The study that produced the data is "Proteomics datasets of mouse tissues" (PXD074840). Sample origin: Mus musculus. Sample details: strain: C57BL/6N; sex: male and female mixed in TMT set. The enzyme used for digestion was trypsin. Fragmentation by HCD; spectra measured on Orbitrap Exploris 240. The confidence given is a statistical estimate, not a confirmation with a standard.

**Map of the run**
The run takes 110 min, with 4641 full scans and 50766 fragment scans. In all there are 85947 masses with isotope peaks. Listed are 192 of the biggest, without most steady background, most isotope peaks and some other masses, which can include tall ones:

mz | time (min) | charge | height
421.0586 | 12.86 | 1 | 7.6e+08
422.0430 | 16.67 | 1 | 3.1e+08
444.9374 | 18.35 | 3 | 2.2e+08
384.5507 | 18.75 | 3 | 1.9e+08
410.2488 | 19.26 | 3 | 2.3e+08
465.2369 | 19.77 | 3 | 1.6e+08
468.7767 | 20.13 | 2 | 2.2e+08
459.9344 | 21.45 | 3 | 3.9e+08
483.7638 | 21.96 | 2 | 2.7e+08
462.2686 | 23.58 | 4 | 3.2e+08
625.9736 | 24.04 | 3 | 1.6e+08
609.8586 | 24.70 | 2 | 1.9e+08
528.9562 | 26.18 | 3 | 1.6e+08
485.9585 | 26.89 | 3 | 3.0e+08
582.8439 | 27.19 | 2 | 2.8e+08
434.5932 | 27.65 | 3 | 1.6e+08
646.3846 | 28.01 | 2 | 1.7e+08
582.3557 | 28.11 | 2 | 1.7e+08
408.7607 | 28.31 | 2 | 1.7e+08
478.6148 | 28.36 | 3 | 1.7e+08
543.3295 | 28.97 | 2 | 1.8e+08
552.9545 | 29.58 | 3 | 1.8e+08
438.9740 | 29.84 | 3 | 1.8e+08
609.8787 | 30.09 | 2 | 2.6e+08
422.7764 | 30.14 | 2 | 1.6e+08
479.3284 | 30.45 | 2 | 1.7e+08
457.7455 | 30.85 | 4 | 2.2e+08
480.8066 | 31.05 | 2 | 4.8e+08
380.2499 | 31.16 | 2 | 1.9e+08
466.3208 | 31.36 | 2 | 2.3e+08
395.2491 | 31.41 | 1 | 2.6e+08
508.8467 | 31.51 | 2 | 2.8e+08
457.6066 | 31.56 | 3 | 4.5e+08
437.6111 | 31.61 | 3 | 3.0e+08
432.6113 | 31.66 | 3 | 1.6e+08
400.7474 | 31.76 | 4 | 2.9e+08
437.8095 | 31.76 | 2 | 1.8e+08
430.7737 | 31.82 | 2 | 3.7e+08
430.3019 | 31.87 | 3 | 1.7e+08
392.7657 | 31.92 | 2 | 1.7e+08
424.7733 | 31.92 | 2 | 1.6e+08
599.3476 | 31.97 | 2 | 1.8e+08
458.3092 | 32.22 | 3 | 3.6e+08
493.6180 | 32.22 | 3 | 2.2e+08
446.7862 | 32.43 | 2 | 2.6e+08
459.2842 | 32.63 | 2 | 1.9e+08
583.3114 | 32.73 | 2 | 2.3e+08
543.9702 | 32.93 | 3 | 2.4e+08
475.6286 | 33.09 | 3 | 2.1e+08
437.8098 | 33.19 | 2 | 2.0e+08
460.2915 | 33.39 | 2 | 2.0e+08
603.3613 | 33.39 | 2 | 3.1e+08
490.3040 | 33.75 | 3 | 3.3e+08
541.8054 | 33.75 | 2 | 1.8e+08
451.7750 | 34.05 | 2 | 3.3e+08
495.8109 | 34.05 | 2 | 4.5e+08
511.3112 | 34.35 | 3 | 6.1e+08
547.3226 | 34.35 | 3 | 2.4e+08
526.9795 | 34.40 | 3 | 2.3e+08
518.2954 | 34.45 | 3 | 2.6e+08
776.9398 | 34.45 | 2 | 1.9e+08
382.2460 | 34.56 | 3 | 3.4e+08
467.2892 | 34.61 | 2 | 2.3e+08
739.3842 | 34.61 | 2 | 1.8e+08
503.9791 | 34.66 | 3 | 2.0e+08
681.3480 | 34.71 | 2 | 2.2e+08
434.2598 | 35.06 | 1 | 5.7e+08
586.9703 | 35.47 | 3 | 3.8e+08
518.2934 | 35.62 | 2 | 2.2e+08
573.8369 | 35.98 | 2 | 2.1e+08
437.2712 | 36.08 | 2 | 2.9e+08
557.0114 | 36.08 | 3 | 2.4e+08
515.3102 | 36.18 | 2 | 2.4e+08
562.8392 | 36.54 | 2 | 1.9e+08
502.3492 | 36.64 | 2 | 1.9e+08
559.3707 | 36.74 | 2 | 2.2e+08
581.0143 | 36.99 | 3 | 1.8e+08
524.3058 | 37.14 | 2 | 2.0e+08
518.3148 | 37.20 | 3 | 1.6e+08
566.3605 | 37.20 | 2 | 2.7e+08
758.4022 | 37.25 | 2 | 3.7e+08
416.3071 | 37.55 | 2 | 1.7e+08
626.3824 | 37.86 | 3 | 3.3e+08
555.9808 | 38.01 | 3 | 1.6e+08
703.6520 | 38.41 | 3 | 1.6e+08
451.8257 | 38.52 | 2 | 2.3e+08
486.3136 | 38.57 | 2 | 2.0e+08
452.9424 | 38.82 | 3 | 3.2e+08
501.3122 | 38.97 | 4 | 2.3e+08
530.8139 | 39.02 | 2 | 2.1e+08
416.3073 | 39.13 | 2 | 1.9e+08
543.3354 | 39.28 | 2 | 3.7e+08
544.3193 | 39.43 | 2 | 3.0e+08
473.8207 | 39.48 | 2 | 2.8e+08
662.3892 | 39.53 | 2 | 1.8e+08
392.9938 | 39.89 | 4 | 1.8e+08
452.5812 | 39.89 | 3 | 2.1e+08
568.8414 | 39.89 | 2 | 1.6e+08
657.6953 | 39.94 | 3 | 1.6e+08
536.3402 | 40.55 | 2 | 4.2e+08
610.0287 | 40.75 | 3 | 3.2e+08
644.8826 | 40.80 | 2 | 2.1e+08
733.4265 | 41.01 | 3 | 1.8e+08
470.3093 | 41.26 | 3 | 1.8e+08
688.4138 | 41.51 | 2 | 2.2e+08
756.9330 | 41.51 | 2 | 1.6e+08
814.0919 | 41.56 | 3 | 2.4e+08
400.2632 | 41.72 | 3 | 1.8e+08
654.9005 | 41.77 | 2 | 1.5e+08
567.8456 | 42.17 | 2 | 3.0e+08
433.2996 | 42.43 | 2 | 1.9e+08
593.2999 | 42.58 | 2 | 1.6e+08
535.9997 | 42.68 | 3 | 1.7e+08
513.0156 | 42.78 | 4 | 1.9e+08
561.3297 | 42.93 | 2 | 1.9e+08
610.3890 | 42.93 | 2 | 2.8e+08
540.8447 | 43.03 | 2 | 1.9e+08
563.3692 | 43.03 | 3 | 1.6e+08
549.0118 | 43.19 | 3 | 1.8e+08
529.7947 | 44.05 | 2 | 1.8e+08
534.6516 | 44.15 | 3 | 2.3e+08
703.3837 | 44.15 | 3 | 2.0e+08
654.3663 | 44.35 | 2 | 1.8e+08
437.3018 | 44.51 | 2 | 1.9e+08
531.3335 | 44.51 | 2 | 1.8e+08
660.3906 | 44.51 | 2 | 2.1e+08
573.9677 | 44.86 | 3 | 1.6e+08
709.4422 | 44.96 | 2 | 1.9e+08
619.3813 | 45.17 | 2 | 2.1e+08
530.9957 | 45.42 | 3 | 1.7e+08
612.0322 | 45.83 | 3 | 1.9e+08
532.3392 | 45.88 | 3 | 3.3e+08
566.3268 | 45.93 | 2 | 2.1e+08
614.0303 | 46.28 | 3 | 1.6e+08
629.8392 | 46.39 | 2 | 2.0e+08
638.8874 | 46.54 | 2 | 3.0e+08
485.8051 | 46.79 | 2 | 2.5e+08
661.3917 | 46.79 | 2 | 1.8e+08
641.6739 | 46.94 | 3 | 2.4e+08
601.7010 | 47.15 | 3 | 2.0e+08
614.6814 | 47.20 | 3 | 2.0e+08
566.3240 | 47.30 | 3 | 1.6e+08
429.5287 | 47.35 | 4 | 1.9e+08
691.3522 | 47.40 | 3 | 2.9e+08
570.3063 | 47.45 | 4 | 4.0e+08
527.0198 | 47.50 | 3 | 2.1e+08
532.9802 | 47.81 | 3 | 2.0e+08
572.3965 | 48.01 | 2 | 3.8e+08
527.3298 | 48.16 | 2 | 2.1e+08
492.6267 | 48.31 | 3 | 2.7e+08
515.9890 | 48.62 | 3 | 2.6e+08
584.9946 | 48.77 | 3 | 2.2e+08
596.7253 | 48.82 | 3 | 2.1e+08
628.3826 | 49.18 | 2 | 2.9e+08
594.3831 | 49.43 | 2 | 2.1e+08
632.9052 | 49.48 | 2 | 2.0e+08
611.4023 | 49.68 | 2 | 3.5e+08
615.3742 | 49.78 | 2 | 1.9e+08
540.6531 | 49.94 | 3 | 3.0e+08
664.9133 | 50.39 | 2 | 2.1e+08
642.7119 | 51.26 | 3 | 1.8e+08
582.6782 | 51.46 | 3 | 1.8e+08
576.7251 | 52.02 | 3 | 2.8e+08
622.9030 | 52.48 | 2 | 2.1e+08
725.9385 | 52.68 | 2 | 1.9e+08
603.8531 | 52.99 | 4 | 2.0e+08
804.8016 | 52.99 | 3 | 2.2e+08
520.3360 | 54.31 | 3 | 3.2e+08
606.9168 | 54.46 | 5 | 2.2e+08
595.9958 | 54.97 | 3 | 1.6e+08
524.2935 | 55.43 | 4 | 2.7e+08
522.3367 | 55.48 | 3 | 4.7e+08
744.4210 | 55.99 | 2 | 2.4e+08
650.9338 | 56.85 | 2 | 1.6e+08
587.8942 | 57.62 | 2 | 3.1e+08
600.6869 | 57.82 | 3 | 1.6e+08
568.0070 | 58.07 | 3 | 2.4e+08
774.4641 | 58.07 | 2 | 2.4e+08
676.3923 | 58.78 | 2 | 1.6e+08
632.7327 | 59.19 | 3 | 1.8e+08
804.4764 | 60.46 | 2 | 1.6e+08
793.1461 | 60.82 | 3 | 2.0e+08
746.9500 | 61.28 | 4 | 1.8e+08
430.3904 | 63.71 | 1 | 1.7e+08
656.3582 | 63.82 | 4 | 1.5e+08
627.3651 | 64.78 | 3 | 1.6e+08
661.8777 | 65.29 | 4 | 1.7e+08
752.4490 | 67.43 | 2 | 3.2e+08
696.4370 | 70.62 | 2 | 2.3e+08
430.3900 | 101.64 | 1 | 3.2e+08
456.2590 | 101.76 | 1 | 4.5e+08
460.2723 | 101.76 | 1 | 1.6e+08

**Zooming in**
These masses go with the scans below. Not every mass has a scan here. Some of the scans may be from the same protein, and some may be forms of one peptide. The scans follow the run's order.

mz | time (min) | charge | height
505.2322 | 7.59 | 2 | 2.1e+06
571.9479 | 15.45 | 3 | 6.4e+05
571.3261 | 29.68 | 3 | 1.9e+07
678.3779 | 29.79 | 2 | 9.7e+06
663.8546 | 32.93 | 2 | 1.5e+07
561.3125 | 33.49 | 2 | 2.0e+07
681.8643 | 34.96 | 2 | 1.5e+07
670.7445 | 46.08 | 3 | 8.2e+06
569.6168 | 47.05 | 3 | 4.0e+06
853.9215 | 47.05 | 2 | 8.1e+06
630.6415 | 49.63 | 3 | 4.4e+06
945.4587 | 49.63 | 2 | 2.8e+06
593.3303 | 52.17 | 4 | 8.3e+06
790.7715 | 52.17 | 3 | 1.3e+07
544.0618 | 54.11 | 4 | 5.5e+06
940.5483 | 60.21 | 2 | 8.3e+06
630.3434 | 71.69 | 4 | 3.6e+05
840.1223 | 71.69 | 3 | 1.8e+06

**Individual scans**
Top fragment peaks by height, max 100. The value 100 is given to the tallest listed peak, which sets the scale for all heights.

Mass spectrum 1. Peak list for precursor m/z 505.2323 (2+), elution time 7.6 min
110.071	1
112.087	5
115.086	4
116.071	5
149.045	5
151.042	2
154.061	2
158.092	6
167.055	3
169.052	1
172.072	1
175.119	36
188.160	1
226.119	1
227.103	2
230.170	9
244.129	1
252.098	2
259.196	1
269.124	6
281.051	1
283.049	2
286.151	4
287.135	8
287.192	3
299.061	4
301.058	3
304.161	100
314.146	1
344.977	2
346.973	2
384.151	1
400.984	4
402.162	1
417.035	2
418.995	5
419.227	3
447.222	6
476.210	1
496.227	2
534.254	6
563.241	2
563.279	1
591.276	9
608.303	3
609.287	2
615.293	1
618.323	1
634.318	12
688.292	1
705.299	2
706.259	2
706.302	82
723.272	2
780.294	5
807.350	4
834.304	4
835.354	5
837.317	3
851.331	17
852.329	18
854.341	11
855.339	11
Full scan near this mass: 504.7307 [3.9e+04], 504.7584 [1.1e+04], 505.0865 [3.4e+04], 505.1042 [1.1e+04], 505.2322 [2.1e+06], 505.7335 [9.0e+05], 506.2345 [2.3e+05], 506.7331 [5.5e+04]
Likeliest peptide: [+229.1629]-GC[+57.0215]SGDER
Confidence in the match: confident
Alternatives: n/a
Explained peaks: 304.161: y2 | 706.302: b5 | 175.119: y1 | 230.170: tag ion | 591.276: b4 | 287.135: y2-NH3 | 447.222: b2 | 158.092: y1-NH3 | 534.254: b3 | 112.087: imm(R-NH3) | 286.151: y2-H2O | 419.227: a2 | 287.192: b1 | 723.272: y6 | 563.241: y5 | 496.227: prec-H2O++ | 688.292: b5-H2O | 563.279: a4 | 402.162: y3-NH3 | 259.196: a1 | 476.210: y4

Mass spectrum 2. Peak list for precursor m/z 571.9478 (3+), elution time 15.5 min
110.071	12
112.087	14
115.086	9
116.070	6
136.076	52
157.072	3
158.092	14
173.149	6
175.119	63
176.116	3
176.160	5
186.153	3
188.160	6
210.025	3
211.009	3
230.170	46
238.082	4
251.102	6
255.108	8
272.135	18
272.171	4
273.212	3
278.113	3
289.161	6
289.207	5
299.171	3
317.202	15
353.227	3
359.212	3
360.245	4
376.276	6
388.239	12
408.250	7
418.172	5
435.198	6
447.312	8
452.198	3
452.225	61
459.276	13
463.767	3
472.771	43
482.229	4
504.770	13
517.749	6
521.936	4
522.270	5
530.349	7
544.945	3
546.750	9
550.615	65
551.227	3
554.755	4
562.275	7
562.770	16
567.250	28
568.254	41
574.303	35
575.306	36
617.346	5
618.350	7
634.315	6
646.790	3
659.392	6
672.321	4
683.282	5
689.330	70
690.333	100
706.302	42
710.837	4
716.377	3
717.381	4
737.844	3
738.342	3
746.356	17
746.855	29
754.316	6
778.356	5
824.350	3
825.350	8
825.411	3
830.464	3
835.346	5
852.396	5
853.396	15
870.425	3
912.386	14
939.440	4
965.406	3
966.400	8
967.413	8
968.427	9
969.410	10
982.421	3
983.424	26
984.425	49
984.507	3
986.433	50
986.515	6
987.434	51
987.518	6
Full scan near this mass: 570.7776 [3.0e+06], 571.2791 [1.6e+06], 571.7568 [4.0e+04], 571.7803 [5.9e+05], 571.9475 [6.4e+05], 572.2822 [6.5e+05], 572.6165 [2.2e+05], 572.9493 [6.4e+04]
Likeliest peptide: [+229.1629]-GC[+57.0215]SGDEREM[+15.9949]AK[+229.1629]
Confidence in the match: probable
Alternatives: n/a
Explained peaks: 550.615: prec-CH4SO+++ | 230.170: tag ion | 472.771: y6-CH4SO++ | 706.302: b5 | 112.087: imm(R-NH3) | 504.770: y6++ | 447.312: y2 | 530.349: y3-CH4SO | 659.392: y4-CH4SO | 634.315: y9++ | 289.161: y3-NH3++ | 376.276: y1 | 835.346: b6

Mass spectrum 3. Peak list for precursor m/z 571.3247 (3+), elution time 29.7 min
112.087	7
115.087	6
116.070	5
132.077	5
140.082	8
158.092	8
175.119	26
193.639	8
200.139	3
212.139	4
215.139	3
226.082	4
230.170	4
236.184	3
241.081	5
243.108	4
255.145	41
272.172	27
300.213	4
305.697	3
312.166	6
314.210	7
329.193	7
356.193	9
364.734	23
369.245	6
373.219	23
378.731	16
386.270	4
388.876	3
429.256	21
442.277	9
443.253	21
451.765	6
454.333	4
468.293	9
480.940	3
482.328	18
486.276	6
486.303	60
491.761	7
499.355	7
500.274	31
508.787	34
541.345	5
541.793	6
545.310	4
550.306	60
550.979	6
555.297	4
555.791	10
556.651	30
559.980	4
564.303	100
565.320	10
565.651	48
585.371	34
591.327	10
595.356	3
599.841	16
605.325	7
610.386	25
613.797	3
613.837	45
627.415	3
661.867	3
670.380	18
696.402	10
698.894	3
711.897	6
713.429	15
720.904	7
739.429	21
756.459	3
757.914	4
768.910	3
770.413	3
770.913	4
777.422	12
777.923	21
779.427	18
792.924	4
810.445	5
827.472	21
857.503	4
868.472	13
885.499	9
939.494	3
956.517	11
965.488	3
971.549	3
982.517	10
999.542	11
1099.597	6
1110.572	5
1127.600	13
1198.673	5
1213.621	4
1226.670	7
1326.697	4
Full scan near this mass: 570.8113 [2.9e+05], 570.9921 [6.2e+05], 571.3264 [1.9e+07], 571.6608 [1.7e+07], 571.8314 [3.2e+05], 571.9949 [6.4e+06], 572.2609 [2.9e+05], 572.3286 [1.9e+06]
Likeliest peptide: [+229.1629]-RLQEENQVITPR
Confidence in the match: confident
Alternatives: n/a
Explained peaks: 564.303: b7++ | 486.303: y4 | 565.651: prec-NH3+++ | 613.837: b8++ | 255.145: y2-NH3 | 585.371: y5 | 500.274: b6++ | 272.172: y2 | 175.119: y1 | 610.386: b3-NH3 | 373.219: y3 | 739.429: b4-NH3 | 443.253: b5++ | 827.472: y7 | 482.328: b2-NH3 | 670.380: b9++ | 378.731: b4++ | 713.429: y6 | 868.472: b5-NH3 | 1127.600: b7 | 956.517: y8 | 999.542: b6 | 696.402: y6-NH3 | 555.791: b7-NH3++ | 565.320: prec-H2O+++ | 982.517: b6-NH3 | 885.499: b5 | 468.293: y4-H2O | 356.193: y3-NH3 | 158.092: y1-NH3 | 193.639: b1++ | 491.761: b6-NH3++ | 1226.670: b8 | 112.087: imm(R-NH3) | 499.355: b2 | 720.904: b10++ | 605.325: b8-NH3++ | 314.210: b3++ | 1099.597: a7 | 711.897: b10-H2O++ | 810.445: y7-NH3 | 1110.572: b7-NH3 | 1198.673: a8 | 230.170: tag ion | 243.108: internal-NQ | 555.297: b7-H2O++ | 1326.697: y11 | 857.503: a5 | 1213.621: y10 | 386.270: b1 | 215.139: internal-IT | 971.549: a6 | 756.459: b4 | 305.697: b3-NH3++ | 939.494: y8-NH3 | 627.415: b3 | 661.867: b9-NH3++

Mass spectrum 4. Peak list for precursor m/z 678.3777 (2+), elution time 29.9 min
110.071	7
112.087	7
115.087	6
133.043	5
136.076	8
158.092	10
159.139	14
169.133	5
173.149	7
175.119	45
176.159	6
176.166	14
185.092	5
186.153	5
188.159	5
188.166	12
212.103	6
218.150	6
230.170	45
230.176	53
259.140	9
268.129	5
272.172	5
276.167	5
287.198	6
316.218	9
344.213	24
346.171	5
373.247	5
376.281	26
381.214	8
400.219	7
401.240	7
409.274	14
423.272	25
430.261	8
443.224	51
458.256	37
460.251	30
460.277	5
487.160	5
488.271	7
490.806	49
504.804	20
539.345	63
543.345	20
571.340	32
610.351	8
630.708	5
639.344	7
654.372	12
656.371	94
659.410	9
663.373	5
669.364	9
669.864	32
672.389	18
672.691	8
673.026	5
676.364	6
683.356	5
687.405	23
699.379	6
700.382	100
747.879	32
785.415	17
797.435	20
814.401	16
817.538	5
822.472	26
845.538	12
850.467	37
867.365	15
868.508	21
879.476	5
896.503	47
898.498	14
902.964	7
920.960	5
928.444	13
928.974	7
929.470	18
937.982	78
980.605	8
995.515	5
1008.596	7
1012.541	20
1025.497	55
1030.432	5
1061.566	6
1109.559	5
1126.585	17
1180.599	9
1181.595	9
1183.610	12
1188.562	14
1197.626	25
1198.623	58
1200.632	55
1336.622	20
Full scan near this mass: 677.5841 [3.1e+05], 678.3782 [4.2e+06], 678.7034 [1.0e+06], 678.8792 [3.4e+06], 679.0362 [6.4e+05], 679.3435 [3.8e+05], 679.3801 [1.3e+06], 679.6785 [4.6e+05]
Likeliest peptide: [+229.1629]-NNLEPVPSTR
Confidence in the match: confident
Alternatives: n/a
Explained peaks: 700.382: b4 | 656.371: y6 | 443.224: y4-NH3 | 896.503: b6 | 175.119: y1 | 230.170: tag ion | 458.256: b2 | 571.340: b3 | 669.864: prec-NH3++ | 460.251: y4 | 344.213: b1 | 868.508: a6 | 1012.541: y9 | 543.345: a3 | 797.435: b5 | 672.389: a4 | 785.415: y7 | 898.498: y8 | 158.092: y1-NH3 | 259.140: y2-NH3 | 316.218: a1 | 430.261: a2 | 381.214: internal-PVPS | 639.344: y6-NH3 | 112.087: imm(R-NH3) | 879.476: b6-NH3 | 276.167: y2 | 683.356: b4-NH3 | 995.515: y9-NH3 | 346.171: y3-NH3

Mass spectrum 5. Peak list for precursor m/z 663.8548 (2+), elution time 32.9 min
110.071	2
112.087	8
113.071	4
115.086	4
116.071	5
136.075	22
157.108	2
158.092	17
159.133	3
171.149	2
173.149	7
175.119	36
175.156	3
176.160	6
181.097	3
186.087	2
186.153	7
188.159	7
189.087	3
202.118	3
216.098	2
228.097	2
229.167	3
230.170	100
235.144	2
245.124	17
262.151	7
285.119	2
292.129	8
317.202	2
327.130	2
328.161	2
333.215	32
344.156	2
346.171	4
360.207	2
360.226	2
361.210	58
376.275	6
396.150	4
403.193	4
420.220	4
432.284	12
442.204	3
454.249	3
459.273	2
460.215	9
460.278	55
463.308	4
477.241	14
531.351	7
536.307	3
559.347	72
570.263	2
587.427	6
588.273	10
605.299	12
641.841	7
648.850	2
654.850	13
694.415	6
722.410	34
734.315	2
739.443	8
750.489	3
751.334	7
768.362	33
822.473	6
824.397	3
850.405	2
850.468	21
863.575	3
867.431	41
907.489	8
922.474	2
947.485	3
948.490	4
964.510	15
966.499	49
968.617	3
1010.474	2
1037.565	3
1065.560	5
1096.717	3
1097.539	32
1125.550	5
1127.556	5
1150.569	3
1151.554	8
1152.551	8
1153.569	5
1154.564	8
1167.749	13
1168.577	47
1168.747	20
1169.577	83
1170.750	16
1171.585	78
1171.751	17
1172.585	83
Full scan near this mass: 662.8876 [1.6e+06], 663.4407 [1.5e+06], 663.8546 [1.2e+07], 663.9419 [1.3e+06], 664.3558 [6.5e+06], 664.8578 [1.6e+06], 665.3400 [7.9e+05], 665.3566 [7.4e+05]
Likeliest peptide: [+229.1629]-MVVYQGGTSR
Confidence in the match: confident
Alternatives: n/a
Explained peaks: 230.170: tag ion | 559.347: b3 | 361.210: b1 | 460.278: b2 | 966.499: y9 | 867.431: y8 | 175.119: y1 | 722.410: b4 | 768.362: y7 | 333.215: a1 | 136.075: imm(Y) | 850.468: b5 | 245.124: y2-NH3 | 158.092: y1-NH3 | 964.510: b7 | 477.241: y5 | 654.850: prec-H2O++ | 432.284: a2 | 605.299: y6 | 588.273: y6-NH3 | 460.215: y5-NH3 | 112.087: imm(R-NH3) | 907.489: b6 | 292.129: internal-YQ | 531.351: a3 | 262.151: y2 | 751.334: y7-NH3 | 694.415: a4 | 822.473: a5 | 1065.560: b8 | 403.193: y4-NH3 | 346.171: y3-NH3 | 420.220: y4 | 948.490: y9-H2O | 1037.565: a8 | 947.485: b7-NH3 | 189.087: internal-TS | 850.405: y8-NH3 | 157.108: y1-H2O | 216.098: internal-GGT | 344.156: internal-QGGT | 186.087: internal-QG

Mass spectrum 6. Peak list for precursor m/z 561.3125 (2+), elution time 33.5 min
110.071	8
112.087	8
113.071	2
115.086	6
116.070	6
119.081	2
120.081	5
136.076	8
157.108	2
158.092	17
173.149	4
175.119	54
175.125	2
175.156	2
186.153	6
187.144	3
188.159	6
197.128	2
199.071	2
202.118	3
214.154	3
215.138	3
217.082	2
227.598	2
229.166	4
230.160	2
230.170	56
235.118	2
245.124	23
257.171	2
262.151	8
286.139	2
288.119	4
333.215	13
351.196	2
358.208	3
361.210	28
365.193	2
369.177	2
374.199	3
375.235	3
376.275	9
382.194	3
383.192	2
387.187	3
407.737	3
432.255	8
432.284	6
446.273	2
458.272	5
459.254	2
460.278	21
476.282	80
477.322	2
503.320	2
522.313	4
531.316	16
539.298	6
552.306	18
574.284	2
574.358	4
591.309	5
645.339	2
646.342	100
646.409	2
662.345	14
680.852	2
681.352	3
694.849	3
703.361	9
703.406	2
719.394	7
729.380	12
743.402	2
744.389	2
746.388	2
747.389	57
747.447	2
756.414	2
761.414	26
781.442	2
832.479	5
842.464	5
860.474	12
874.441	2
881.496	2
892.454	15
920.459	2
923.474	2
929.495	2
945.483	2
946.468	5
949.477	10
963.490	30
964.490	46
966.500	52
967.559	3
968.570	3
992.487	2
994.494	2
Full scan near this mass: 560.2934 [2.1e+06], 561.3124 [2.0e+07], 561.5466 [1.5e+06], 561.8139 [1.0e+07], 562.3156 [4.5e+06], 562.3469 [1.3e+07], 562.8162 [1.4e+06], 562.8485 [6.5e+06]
Likeliest peptide: [+229.1629]-MVADTISR
Confidence in the match: confident
Alternatives: n/a
Explained peaks: 646.342: b4 | 476.282: y4 | 747.389: b5 | 230.170: tag ion | 175.119: y1 | 361.210: b1 | 761.414: y7 | 245.124: y2-NH3 | 460.278: b2 | 552.306: prec-H2O++ | 158.092: y1-NH3 | 531.316: b3 | 662.345: y6 | 333.215: a1 | 729.380: b5-H2O | 860.474: b6 | 112.087: imm(R-NH3) | 262.151: y2 | 719.394: a5 | 432.284: a2 | 842.464: b6-H2O | 591.309: y5 | 458.272: y4-H2O | 832.479: a6 | 288.119: internal-ADT | 215.138: internal-TI | 358.208: y3-NH3 | 375.235: y3 | 187.144: internal-TI-CO | 387.187: internal-VADT | 157.108: y1-H2O | 574.284: y5-NH3 | 197.128: internal-TI-H2O | 929.495: b7-H2O | 743.402: y7-H2O | 286.139: internal-VAD | 459.254: y4-NH3 | 503.320: a3 | 744.389: y7-NH3 | 199.071: internal-DT-H2O | 217.082: internal-DT

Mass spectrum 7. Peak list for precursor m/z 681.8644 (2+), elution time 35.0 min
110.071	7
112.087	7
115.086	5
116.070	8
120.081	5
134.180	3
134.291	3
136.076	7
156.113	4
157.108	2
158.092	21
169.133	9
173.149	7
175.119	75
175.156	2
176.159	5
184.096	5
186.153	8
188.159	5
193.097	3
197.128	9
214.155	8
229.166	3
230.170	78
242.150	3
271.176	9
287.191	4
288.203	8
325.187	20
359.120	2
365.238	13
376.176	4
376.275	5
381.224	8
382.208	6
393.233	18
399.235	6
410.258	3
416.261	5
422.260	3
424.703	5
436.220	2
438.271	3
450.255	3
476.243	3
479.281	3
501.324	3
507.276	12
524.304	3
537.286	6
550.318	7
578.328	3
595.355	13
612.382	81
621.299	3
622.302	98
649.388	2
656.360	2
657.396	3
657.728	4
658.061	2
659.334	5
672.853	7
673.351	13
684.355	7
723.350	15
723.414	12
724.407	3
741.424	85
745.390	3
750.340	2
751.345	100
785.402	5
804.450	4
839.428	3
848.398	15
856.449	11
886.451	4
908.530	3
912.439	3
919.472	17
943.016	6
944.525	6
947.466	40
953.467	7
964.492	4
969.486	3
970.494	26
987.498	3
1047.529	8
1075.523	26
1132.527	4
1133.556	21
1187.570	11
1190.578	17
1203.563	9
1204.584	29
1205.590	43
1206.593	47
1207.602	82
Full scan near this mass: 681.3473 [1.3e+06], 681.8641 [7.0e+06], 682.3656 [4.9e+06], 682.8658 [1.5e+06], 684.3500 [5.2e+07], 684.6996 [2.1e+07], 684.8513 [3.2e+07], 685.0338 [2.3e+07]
Likeliest peptide: [+229.1629]-YNDEPVQIR
Confidence in the match: confident
Alternatives: n/a
Explained peaks: 751.345: b4 | 622.302: b3 | 741.424: y6 | 612.382: y5 | 230.170: tag ion | 175.119: y1 | 947.466: b6 | 970.494: y8 | 1075.523: b7 | 158.092: y1-NH3 | 325.187: internal-PVQ | 393.233: b1 | 919.472: a6 | 723.350: a4 | 848.398: b5 | 595.355: y5-NH3 | 673.351: prec-NH3++ | 365.238: a1 | 723.414: y6-H2O | 507.276: b2 | 856.449: y7 | 271.176: y2-NH3 | 197.128: internal-PV | 169.133: internal-PV-CO | 288.203: y2 | 214.155: internal-QI-CO | 1047.529: a7 | 112.087: imm(R-NH3) | 136.076: imm(Y) | 672.853: prec-H2O++ | 953.467: y8-NH3 | 399.235: y3-NH3 | 416.261: y3 | 479.281: a2 | 438.271: internal-PVQI | 839.428: y7-NH3 | 242.150: internal-QI | 157.108: y1-H2O | 359.120: internal-NDE
Probable co-eluting peptide: [+229.1629]-GYSFTTTAER (2+, m/z 681.35): 450.255: b2 | 476.243: y4 | 537.286: b3 | 684.355: b4 | 785.402: b5 | 886.451: b6 | 912.439: y8 | 987.498: b7 | 1187.570: b9

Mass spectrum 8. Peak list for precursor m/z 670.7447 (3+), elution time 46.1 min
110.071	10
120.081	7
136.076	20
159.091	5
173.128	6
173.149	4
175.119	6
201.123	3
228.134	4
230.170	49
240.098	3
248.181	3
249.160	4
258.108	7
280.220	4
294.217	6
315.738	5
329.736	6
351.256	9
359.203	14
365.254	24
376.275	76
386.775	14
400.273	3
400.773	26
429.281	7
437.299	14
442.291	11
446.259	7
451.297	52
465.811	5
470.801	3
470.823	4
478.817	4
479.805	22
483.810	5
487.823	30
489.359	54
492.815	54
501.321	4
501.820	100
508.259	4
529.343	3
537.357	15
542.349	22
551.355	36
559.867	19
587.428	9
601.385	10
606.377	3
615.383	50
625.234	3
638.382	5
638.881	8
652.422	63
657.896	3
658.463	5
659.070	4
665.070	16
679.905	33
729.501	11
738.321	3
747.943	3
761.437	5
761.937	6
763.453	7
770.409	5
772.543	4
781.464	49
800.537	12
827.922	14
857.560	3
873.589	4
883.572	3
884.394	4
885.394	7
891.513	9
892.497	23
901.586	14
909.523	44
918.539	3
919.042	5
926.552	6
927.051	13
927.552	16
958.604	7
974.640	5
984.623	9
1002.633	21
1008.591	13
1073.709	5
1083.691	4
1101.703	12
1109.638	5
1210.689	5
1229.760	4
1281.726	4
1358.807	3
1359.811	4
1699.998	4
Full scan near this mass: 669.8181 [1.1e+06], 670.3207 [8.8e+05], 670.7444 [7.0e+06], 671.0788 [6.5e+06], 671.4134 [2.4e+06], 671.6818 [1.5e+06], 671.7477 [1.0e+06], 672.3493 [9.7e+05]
Likeliest peptide: [+229.1629]-K[+229.1629]AAATTVQEYLK[+229.1629]
Confidence in the match: confident
Alternatives: n/a
Explained peaks: 501.820: b6++ | 376.275: y1 | 652.422: y3 | 489.359: y2 | 492.815: b6-H2O++ | 451.297: b5++ | 615.383: b8++ | 781.464: y4 | 230.170: tag ion | 909.523: y5 | 551.355: b7++ | 679.905: b9++ | 400.773: b4++ | 365.254: b3++ | 892.497: y5-NH3 | 542.349: b7-H2O++ | 1002.633: b6 | 136.076: imm(Y) | 665.070: prec-NH3+++ | 901.586: b5 | 1008.591: y6 | 1101.703: b7 | 800.537: b4 | 442.291: b5-H2O++ | 729.501: b3 | 587.428: b1 | 891.513: y5-H2O | 984.623: b6-H2O | 446.259: y5-H2O++ | 763.453: y4-H2O | 258.108: internal-QE | 329.736: b2++ | 761.937: b10++ isotope | 294.217: b1++ | 173.128: internal-TV-CO | 658.463: b2 | 1073.709: a7 | 1109.638: y7 | 974.640: a6 | 761.437: b10++ | 1210.689: y8 | 1229.760: b8 | 772.543: a4 | 1281.726: y9 | 1083.691: b7-H2O | 873.589: a5 | 228.134: internal-VQ | 1359.811: b9 isotope | 883.572: b5-H2O | 1358.807: b9 | 201.123: internal-TV | 240.098: internal-QE-H2O | 606.377: b8-H2O++

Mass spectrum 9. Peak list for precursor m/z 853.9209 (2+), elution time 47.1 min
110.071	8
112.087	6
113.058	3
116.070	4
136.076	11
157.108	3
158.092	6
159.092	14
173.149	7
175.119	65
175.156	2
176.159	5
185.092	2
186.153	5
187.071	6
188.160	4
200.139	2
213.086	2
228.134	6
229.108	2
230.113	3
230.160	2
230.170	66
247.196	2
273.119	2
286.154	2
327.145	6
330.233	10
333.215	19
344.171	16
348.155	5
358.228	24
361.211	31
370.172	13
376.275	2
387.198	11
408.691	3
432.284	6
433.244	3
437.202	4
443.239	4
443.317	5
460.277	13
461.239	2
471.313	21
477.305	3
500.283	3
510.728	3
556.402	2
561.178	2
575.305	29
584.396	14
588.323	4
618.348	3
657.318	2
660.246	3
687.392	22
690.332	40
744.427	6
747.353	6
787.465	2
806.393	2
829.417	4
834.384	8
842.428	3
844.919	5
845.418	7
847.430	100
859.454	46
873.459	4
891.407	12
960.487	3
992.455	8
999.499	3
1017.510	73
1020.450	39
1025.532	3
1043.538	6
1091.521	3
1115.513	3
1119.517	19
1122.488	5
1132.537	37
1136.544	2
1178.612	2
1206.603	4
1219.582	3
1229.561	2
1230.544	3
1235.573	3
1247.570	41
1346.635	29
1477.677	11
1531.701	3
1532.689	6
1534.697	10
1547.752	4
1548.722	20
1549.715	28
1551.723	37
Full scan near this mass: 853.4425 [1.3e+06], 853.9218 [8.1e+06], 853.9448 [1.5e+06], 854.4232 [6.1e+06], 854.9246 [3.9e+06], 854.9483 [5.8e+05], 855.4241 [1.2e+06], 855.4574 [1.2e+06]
Likeliest peptide: [+229.1629]-MVDDGSGEVQVWR
Confidence in the match: confident
Alternatives: n/a
Explained peaks: 1017.510: y9 | 230.170: tag ion | 175.119: y1 | 1247.570: b10 | 690.332: b4 | 1020.450: b8 | 1132.537: y10 | 361.211: b1 | 575.305: b3 | 1346.635: b11 | 687.392: y5 | 333.215: a1 | 1119.517: b9 | 344.171: y2-NH3 | 159.092: imm(W) | 460.277: b2 | 891.407: b7 | 834.384: b6 | 992.455: a8 | 845.418: prec-H2O++ isotope | 228.134: internal-VQ | 158.092: y1-NH3 | 432.284: a2 | 187.071: internal-GE | 112.087: imm(R-NH3) | 747.353: b5 | 844.919: prec-H2O++ | 588.323: y4 | 873.459: y7 | 443.239: y3-NH3 | 960.487: y8 | 1219.582: a10 | 157.108: y1-H2O | 1091.521: a9 | 1230.544: b10-NH3 | 1115.513: y10-NH3 | 999.499: y9-H2O | 806.393: a6 | 286.154: internal-VW | 1229.561: b10-H2O | 200.139: internal-VQ-CO

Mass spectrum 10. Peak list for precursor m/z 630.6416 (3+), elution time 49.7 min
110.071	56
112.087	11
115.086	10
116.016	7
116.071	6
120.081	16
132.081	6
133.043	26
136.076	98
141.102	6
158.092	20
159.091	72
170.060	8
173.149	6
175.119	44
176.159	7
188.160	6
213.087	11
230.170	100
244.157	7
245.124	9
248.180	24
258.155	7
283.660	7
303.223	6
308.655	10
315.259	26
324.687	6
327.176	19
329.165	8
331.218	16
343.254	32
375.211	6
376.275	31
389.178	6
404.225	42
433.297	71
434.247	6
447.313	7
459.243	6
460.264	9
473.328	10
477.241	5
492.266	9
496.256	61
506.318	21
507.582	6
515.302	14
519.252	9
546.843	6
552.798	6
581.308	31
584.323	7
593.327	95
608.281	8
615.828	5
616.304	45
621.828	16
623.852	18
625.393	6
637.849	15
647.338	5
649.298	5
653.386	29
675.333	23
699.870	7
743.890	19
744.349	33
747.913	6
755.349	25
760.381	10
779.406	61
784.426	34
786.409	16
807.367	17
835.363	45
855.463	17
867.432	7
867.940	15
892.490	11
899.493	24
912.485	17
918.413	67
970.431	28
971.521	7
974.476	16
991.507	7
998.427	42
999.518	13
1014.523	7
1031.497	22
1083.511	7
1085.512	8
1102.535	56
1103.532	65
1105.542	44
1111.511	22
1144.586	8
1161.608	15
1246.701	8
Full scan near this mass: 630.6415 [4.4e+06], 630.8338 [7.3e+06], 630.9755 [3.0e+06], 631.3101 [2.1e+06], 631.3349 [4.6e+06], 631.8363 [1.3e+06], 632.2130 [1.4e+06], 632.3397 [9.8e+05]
Likeliest peptide: [+229.1629]-TPSC[+57.0215]C[+57.0215]YLWC[+57.0215]GK[+229.1629]
Confidence in the match: confident
Alternatives: n/a
Explained peaks: 230.170: tag ion | 136.076: imm(Y) | 593.327: y3 | 159.091: imm(W) | 433.297: y2 | 779.406: y4 | 835.363: b5 | 998.427: b6 | 376.275: y1 | 970.431: a6 | 133.043: imm(C(cam)) | 675.333: b4 | 1111.511: b7 | 807.367: a5 | 331.218: b1 | 515.302: b3 | 892.490: y5 | 1083.511: a7 | 303.223: a1 | 647.338: a4

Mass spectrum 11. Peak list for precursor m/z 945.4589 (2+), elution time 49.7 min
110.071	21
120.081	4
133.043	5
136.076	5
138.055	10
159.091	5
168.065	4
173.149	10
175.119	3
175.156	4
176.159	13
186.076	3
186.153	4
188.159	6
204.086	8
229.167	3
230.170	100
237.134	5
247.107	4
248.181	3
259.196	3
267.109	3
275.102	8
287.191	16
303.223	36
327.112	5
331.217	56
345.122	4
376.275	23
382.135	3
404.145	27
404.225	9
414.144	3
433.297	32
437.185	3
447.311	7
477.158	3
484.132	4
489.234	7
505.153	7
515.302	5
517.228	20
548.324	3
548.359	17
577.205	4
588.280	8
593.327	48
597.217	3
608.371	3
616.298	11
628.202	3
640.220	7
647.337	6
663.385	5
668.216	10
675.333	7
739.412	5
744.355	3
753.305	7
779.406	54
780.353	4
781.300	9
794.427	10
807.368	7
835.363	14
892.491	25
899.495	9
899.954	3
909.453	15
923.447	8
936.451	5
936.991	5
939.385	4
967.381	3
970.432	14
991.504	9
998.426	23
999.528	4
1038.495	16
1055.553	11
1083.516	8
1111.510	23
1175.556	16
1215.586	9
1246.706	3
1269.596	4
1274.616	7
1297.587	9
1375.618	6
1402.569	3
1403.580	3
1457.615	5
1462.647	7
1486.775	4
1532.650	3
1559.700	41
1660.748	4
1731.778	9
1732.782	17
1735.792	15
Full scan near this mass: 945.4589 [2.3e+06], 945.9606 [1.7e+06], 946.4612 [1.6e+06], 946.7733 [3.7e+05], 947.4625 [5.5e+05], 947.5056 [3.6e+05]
Same neutral mass as scan 10, at another charge and at about the same time. Shared peaks include that scan's b5, b6, b7, y1, y2, y3, y4 and y5.
Likeliest peptide: [+229.1629]-TPSC[+57.0215]C[+57.0215]YLWC[+57.0215]GK[+229.1629]
Confidence in the match: confident
Alternatives: n/a
Explained peaks: 230.170: tag ion | 331.217: b1 | 779.406: y4 | 593.327: y3 | 1559.700: y10 | 303.223: a1 | 433.297: y2 | 892.491: y5 | 998.426: b6 | 376.275: y1 | 1111.510: b7 | 970.432: a6 | 835.363: b5 | 1055.553: y6 | 668.216: internal-PSC[+57.0215]C[+57.0215]Y | 1297.587: b8 | 1215.586: y7 | 781.300: internal-PSC[+57.0215]C[+57.0215]YL | 1083.516: a7 | 807.368: a5 | 1462.647: y9 | 505.153: internal-PSC[+57.0215]C[+57.0215] | 675.333: b4 | 1375.618: y8 | 647.337: a4 | 327.112: internal-PSC[+57.0215]-H2O | 133.043: imm(C(cam)) | 936.451: prec-H2O++ | 515.302: b3 | 1457.615: b9 | 159.091: imm(W) | 136.076: imm(Y) | 345.122: internal-PSC[+57.0215] | 1269.596: a8 | 484.132: internal-C[+57.0215]C[+57.0215]Y | 780.353: y10++ | 437.185: internal-C[+57.0215]YL | 597.217: internal-C[+57.0215]C[+57.0215]YL

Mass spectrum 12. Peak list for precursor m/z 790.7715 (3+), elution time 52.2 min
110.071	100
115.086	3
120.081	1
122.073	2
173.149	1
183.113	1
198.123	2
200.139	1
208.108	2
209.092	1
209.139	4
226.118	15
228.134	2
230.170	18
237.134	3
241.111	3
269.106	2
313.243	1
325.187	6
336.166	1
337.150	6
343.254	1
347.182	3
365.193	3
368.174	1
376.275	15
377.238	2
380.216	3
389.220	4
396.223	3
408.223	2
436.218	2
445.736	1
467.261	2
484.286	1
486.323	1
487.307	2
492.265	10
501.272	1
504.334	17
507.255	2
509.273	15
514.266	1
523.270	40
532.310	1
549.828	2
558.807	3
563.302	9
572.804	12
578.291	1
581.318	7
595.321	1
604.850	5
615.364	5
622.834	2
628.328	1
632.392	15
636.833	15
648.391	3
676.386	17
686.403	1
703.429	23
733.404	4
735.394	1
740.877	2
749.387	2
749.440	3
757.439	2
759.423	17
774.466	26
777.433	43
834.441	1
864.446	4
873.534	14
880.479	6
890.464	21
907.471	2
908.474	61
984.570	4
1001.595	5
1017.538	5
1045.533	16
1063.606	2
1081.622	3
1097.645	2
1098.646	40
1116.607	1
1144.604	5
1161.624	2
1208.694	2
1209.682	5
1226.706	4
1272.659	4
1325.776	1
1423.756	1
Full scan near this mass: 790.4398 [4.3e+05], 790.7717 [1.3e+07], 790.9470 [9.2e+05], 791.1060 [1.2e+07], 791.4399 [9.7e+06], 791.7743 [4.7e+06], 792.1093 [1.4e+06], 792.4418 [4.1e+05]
Likeliest peptide: [+229.1629]-FDALTMHVQPQVAAQQK[+229.1629]
Confidence in the match: confident
Alternatives: n/a
Explained peaks: 110.071: imm(H) | 908.474: b6 | 777.433: b5 | 1098.646: y8 | 523.270: b7++ | 774.466: y5 | 703.429: y4 | 890.464: b6-H2O | 230.170: tag ion | 504.334: y2 | 676.386: b4 | 759.423: b5-H2O | 1045.533: b7 | 636.833: b9++ | 632.392: y3 | 226.118: internal-QP | 376.275: y1 | 873.534: y6 | 572.804: b8++ | 492.265: b2 | 563.302: b3 | 325.187: internal-VQP | 880.479: a6 | 1209.682: y9-NH3 | 1001.595: y7 | 1017.538: a7 | 615.364: y3-NH3 | 1144.604: b8 | 1272.659: b9 | 209.139: internal-HV-CO | 1226.706: y9 | 984.570: y7-NH3 | 1081.622: y8-NH3 | 237.134: internal-HV | 749.440: a5 | 396.223: internal-PQVA | 365.193: internal-HVQ | 648.391: a4 | 241.111: internal-MH-CO | 198.123: internal-QP-CO | 269.106: internal-MH | 549.828: y8++ | 377.238: b1 | 749.387: b11++ | 228.134: internal-VQ | 757.439: y5-NH3 | 487.307: y2-NH3 | 740.877: b11-NH3++ | 467.261: internal-PQVAA | 1325.776: y10 | 1116.607: a8 | 200.139: internal-VQ-CO | 834.441: b13++ | 486.323: y2-H2O | 120.081: imm(F) | 595.321: internal-PQVAAQ | 514.266: b7-H2O++ | 368.174: internal-MHV | 686.403: y4-NH3

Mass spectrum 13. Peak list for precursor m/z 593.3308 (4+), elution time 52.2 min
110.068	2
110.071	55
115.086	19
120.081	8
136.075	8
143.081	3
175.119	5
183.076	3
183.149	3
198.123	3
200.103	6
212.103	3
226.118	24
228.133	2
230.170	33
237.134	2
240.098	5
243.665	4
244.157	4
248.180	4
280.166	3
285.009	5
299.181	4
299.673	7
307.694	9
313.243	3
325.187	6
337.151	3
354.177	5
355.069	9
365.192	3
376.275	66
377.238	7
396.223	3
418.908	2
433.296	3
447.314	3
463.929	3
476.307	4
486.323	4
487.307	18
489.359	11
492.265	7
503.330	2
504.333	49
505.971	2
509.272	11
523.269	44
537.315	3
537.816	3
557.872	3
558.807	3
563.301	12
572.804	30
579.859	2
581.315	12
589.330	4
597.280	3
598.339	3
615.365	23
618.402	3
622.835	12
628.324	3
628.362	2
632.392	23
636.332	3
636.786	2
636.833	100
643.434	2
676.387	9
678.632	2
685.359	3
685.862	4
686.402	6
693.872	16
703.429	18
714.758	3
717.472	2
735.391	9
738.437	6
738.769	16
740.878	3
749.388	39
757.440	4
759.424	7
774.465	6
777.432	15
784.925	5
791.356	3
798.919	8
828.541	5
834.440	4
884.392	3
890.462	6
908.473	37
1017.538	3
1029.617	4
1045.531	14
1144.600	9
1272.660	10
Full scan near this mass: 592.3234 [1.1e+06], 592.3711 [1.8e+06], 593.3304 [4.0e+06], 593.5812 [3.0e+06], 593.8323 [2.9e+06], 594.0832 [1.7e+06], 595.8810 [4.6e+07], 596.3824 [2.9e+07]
Same neutral mass as scan 12, at another charge and at about the same time. Recurring here: that scan's b9++, b11++, b13++, y1, y2, y3, y4 and y5.
Likeliest peptide: [+229.1629]-FDALTMHVQPQVAAQQK[+229.1629]
Confidence in the match: confident
Alternatives: n/a
Explained peaks: 636.833: b9++ | 376.275: y1 | 110.071: imm(H) | 504.333: y2 | 523.269: b7++ | 749.388: b11++ | 908.473: b6 | 230.170: tag ion | 572.804: b8++ | 226.118: internal-QP | 615.365: y3-NH3 | 632.392: y3 | 115.086: internal-AA-CO | 487.307: y2-NH3 | 703.429: y4 | 777.432: b5 | 1045.531: b7 | 563.301: b3 | 1272.660: b9 | 1144.600: b8 | 676.387: b4 | 798.919: b12++ | 120.081: imm(F) | 759.424: b5-H2O | 492.265: b2 | 377.238: b1 | 686.402: y4-NH3 | 200.103: internal-AQ | 325.187: internal-VQP | 890.462: b6-H2O | 774.465: y5 | 354.177: internal-QPQ | 486.323: y2-H2O | 834.440: b13++ | 244.157: y2-NH3++ | 757.440: y5-NH3 | 685.862: b10++ isotope | 198.123: internal-QP-CO | 143.081: internal-AA | 685.359: b10++ | 396.223: internal-PQVA | 1017.538: a7 | 365.192: internal-HVQ | 740.878: b11-NH3++ | 628.324: b9-NH3++ | 237.134: internal-HV | 228.133: internal-VQ

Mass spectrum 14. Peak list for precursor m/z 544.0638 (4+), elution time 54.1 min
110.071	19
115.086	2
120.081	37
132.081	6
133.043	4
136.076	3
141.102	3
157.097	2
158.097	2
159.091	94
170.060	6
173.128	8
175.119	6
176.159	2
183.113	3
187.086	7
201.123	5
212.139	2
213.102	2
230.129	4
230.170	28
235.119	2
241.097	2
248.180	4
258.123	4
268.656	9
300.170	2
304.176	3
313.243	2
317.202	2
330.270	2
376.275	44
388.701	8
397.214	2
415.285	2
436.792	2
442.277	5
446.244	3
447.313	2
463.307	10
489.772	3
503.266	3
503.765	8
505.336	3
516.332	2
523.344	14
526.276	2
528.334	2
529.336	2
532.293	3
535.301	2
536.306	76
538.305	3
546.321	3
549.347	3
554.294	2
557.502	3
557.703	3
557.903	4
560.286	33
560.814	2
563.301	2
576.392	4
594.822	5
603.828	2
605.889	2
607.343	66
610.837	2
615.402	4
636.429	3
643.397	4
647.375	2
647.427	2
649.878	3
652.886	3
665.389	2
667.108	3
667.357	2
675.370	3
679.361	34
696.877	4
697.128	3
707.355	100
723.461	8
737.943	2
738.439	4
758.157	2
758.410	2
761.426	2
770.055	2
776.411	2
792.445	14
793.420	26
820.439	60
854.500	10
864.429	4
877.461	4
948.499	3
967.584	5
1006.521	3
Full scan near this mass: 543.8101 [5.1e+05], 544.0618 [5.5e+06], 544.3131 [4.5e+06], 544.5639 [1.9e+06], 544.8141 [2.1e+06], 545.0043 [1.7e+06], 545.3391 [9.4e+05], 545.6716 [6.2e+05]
Likeliest peptide: VTMGK[+229.1629]EPPHLMSIFK[+229.1629]
Confidence in the match: probable
Alternatives: n/a
Explained peaks: 376.275: y1 | 120.081: imm(F) | 230.170: tag ion | 110.071: imm(H) | 523.344: y2 | 854.500: y5 | 723.461: y4 | 173.128: a2 | 594.822: b9-H2O++ | 201.123: b2 | 967.584: y6 | 649.878: y9++ | 505.336: y2-H2O | 636.429: y3 | 183.113: b2-H2O | 535.301: b8++ | 603.828: b9++

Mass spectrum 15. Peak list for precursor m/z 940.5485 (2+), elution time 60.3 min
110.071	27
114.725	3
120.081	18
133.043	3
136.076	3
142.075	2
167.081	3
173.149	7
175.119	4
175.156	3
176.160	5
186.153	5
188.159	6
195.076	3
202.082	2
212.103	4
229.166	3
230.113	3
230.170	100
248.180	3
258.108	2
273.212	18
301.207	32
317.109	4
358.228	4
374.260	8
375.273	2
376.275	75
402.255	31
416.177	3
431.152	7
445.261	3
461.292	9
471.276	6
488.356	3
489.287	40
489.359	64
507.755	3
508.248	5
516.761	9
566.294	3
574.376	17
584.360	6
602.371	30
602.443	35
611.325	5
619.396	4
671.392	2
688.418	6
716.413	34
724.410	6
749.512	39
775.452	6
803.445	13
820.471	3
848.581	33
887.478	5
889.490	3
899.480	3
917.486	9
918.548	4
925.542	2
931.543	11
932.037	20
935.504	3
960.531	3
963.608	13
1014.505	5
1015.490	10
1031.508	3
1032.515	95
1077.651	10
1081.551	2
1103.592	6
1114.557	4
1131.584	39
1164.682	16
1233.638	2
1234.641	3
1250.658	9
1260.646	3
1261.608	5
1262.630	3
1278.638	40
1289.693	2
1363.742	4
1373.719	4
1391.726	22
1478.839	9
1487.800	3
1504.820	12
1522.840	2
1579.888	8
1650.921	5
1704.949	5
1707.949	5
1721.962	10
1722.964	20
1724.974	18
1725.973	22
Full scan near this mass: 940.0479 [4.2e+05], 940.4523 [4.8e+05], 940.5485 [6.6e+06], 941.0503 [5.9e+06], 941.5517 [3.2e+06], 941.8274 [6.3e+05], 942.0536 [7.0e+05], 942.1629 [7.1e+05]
Likeliest peptide: [+229.1629]-ATSLNSNDVFILK[+229.1629]
Confidence in the match: confident
Alternatives: n/a
Explained peaks: 230.170: tag ion | 1032.515: b8 | 376.275: y1 | 489.359: y2 | 489.287: b3 | 1131.584: b9 | 749.512: y4 | 602.443: y3 | 716.413: b5 | 848.581: y5 | 301.207: b1 | 402.255: b2 | 602.371: b4 | 1391.726: b11 | 932.037: prec-NH3++ | 120.081: imm(F) | 273.212: a1 | 574.376: a4 | 1164.682: y8 | 963.608: y6 | 803.445: b6 | 1504.820: b12 | 931.543: prec-H2O++ | 1077.651: y7 | 1015.490: b8-NH3 | 1478.839: y11 | 917.486: b7 | 461.292: a3 | 374.260: a2 | 1579.888: y12 | 431.152: internal-NSND | 471.276: b3-H2O | 584.360: b4-H2O | 775.452: a6 | 1103.592: a9 | 688.418: a5 | 1014.505: b8-H2O | 317.109: internal-SND | 1363.742: a11 | 1373.719: b11-H2O | 1114.557: b9-NH3 | 899.480: b7-H2O | 1487.800: b12-NH3 | 889.490: a7 | 416.177: internal-SNDV | 1260.646: b10-H2O | 202.082: internal-NS

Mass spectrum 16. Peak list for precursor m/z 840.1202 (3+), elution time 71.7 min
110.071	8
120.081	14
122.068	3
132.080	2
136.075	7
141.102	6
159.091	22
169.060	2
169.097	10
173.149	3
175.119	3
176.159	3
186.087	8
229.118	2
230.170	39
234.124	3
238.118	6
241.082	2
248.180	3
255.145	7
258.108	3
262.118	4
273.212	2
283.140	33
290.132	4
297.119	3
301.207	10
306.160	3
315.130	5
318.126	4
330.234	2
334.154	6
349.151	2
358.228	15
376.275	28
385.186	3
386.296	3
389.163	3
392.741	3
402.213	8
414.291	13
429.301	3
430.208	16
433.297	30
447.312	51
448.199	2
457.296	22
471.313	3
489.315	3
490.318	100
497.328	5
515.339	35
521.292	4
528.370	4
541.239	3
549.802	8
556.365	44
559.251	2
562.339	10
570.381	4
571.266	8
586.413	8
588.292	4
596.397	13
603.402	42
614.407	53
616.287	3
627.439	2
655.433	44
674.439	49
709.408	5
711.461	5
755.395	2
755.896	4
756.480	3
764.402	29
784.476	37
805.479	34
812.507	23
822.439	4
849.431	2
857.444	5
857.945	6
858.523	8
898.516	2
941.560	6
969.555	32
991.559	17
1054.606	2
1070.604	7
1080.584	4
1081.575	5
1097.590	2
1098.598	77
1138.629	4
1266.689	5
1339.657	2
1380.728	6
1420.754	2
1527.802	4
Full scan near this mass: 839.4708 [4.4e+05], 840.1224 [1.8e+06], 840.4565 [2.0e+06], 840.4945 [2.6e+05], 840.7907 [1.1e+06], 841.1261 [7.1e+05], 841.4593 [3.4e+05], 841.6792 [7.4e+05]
Likeliest peptide: [+229.1629]-QVVVEGQEPANFWMALGGK[+229.1629]
Confidence in the match: confident
Alternatives: n/a
Explained peaks: 490.318: y3 | 1098.598: b8 | 674.439: y5 | 556.365: b3 | 655.433: b4 | 603.402: y4 | 230.170: tag ion | 784.476: b5 | 805.479: y6 | 283.140: internal-PAN | 969.555: b7 | 433.297: y2 | 376.275: y1 | 159.091: imm(W) | 457.296: b2 | 991.559: y7 | 430.208: internal-PANF | 358.228: b1 | 120.081: imm(F) | 169.097: internal-PA | 186.087: internal-GQ | 1070.604: a8 | 141.102: internal-PA-CO | 1380.728: b11 | 941.560: a7 | 334.154: internal-FW | 315.130: internal-EGQ | 1081.575: b8-NH3 | 1266.689: b10 | 1527.802: b12 | 1138.629: y8 | 1080.584: b8-H2O | 262.118: internal-NF | 318.126: internal-WM | 290.132: internal-WM-CO | 528.370: a3 | 258.108: internal-QE | 389.163: internal-WMA | 616.287: internal-PANFW | 429.301: a2 | 234.124: internal-NF-CO | 756.480: a5 | 297.119: internal-EGQ-H2O | 306.160: internal-FW-CO | 1420.754: y11 | 229.118: internal-VE | 448.199: internal-NFW | 330.234: a1 | 627.439: a4

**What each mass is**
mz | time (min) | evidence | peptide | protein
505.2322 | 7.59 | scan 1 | [+229.1629]-GC[+57.0215]SGDER | Vil1
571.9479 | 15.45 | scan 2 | [+229.1629]-GC[+57.0215]SGDEREM[+15.9949]AK[+229.1629] | Vil1
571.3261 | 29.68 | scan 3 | [+229.1629]-RLQEENQVITPR | Vil1
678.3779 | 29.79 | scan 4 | [+229.1629]-NNLEPVPSTR | Vil1
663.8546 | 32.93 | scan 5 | [+229.1629]-MVVYQGGTSR | Vil1
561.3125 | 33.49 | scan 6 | [+229.1629]-MVADTISR | Vil1
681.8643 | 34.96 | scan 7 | [+229.1629]-YNDEPVQIR | Vil1
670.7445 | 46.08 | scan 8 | [+229.1629]-K[+229.1629]AAATTVQEYLK[+229.1629] | Vil1
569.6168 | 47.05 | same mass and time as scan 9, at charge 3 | [+229.1629]-MVDDGSGEVQVWR | Vil1
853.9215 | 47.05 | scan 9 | [+229.1629]-MVDDGSGEVQVWR | Vil1
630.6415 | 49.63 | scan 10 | [+229.1629]-TPSC[+57.0215]C[+57.0215]YLWC[+57.0215]GK[+229.1629] | Vil1
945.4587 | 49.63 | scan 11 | [+229.1629]-TPSC[+57.0215]C[+57.0215]YLWC[+57.0215]GK[+229.1629] | Vil1
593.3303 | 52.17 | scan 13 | [+229.1629]-FDALTMHVQPQVAAQQK[+229.1629] | Vil1
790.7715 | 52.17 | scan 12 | [+229.1629]-FDALTMHVQPQVAAQQK[+229.1629] | Vil1
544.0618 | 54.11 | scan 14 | VTMGK[+229.1629]EPPHLMSIFK[+229.1629] | Vil1
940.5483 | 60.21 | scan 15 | [+229.1629]-ATSLNSNDVFILK[+229.1629] | Vil1
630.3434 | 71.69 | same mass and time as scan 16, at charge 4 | [+229.1629]-QVVVEGQEPANFWMALGGK[+229.1629] | Vil1
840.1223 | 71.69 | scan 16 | [+229.1629]-QVVVEGQEPANFWMALGGK[+229.1629] | Vil1

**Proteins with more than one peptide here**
- Scans 1, 2, 3, 4, 5, 6, 7, 8, 9, 10, 11, 12, 13, 14, 15 and 16: 14 peptides of Villin-1 (Vil1, Q62468). These scans cover residues 375-404, 470-493, 496-505, 507-516, 537-579, 583-601, 609-620 and 672-683 of its 827 residues.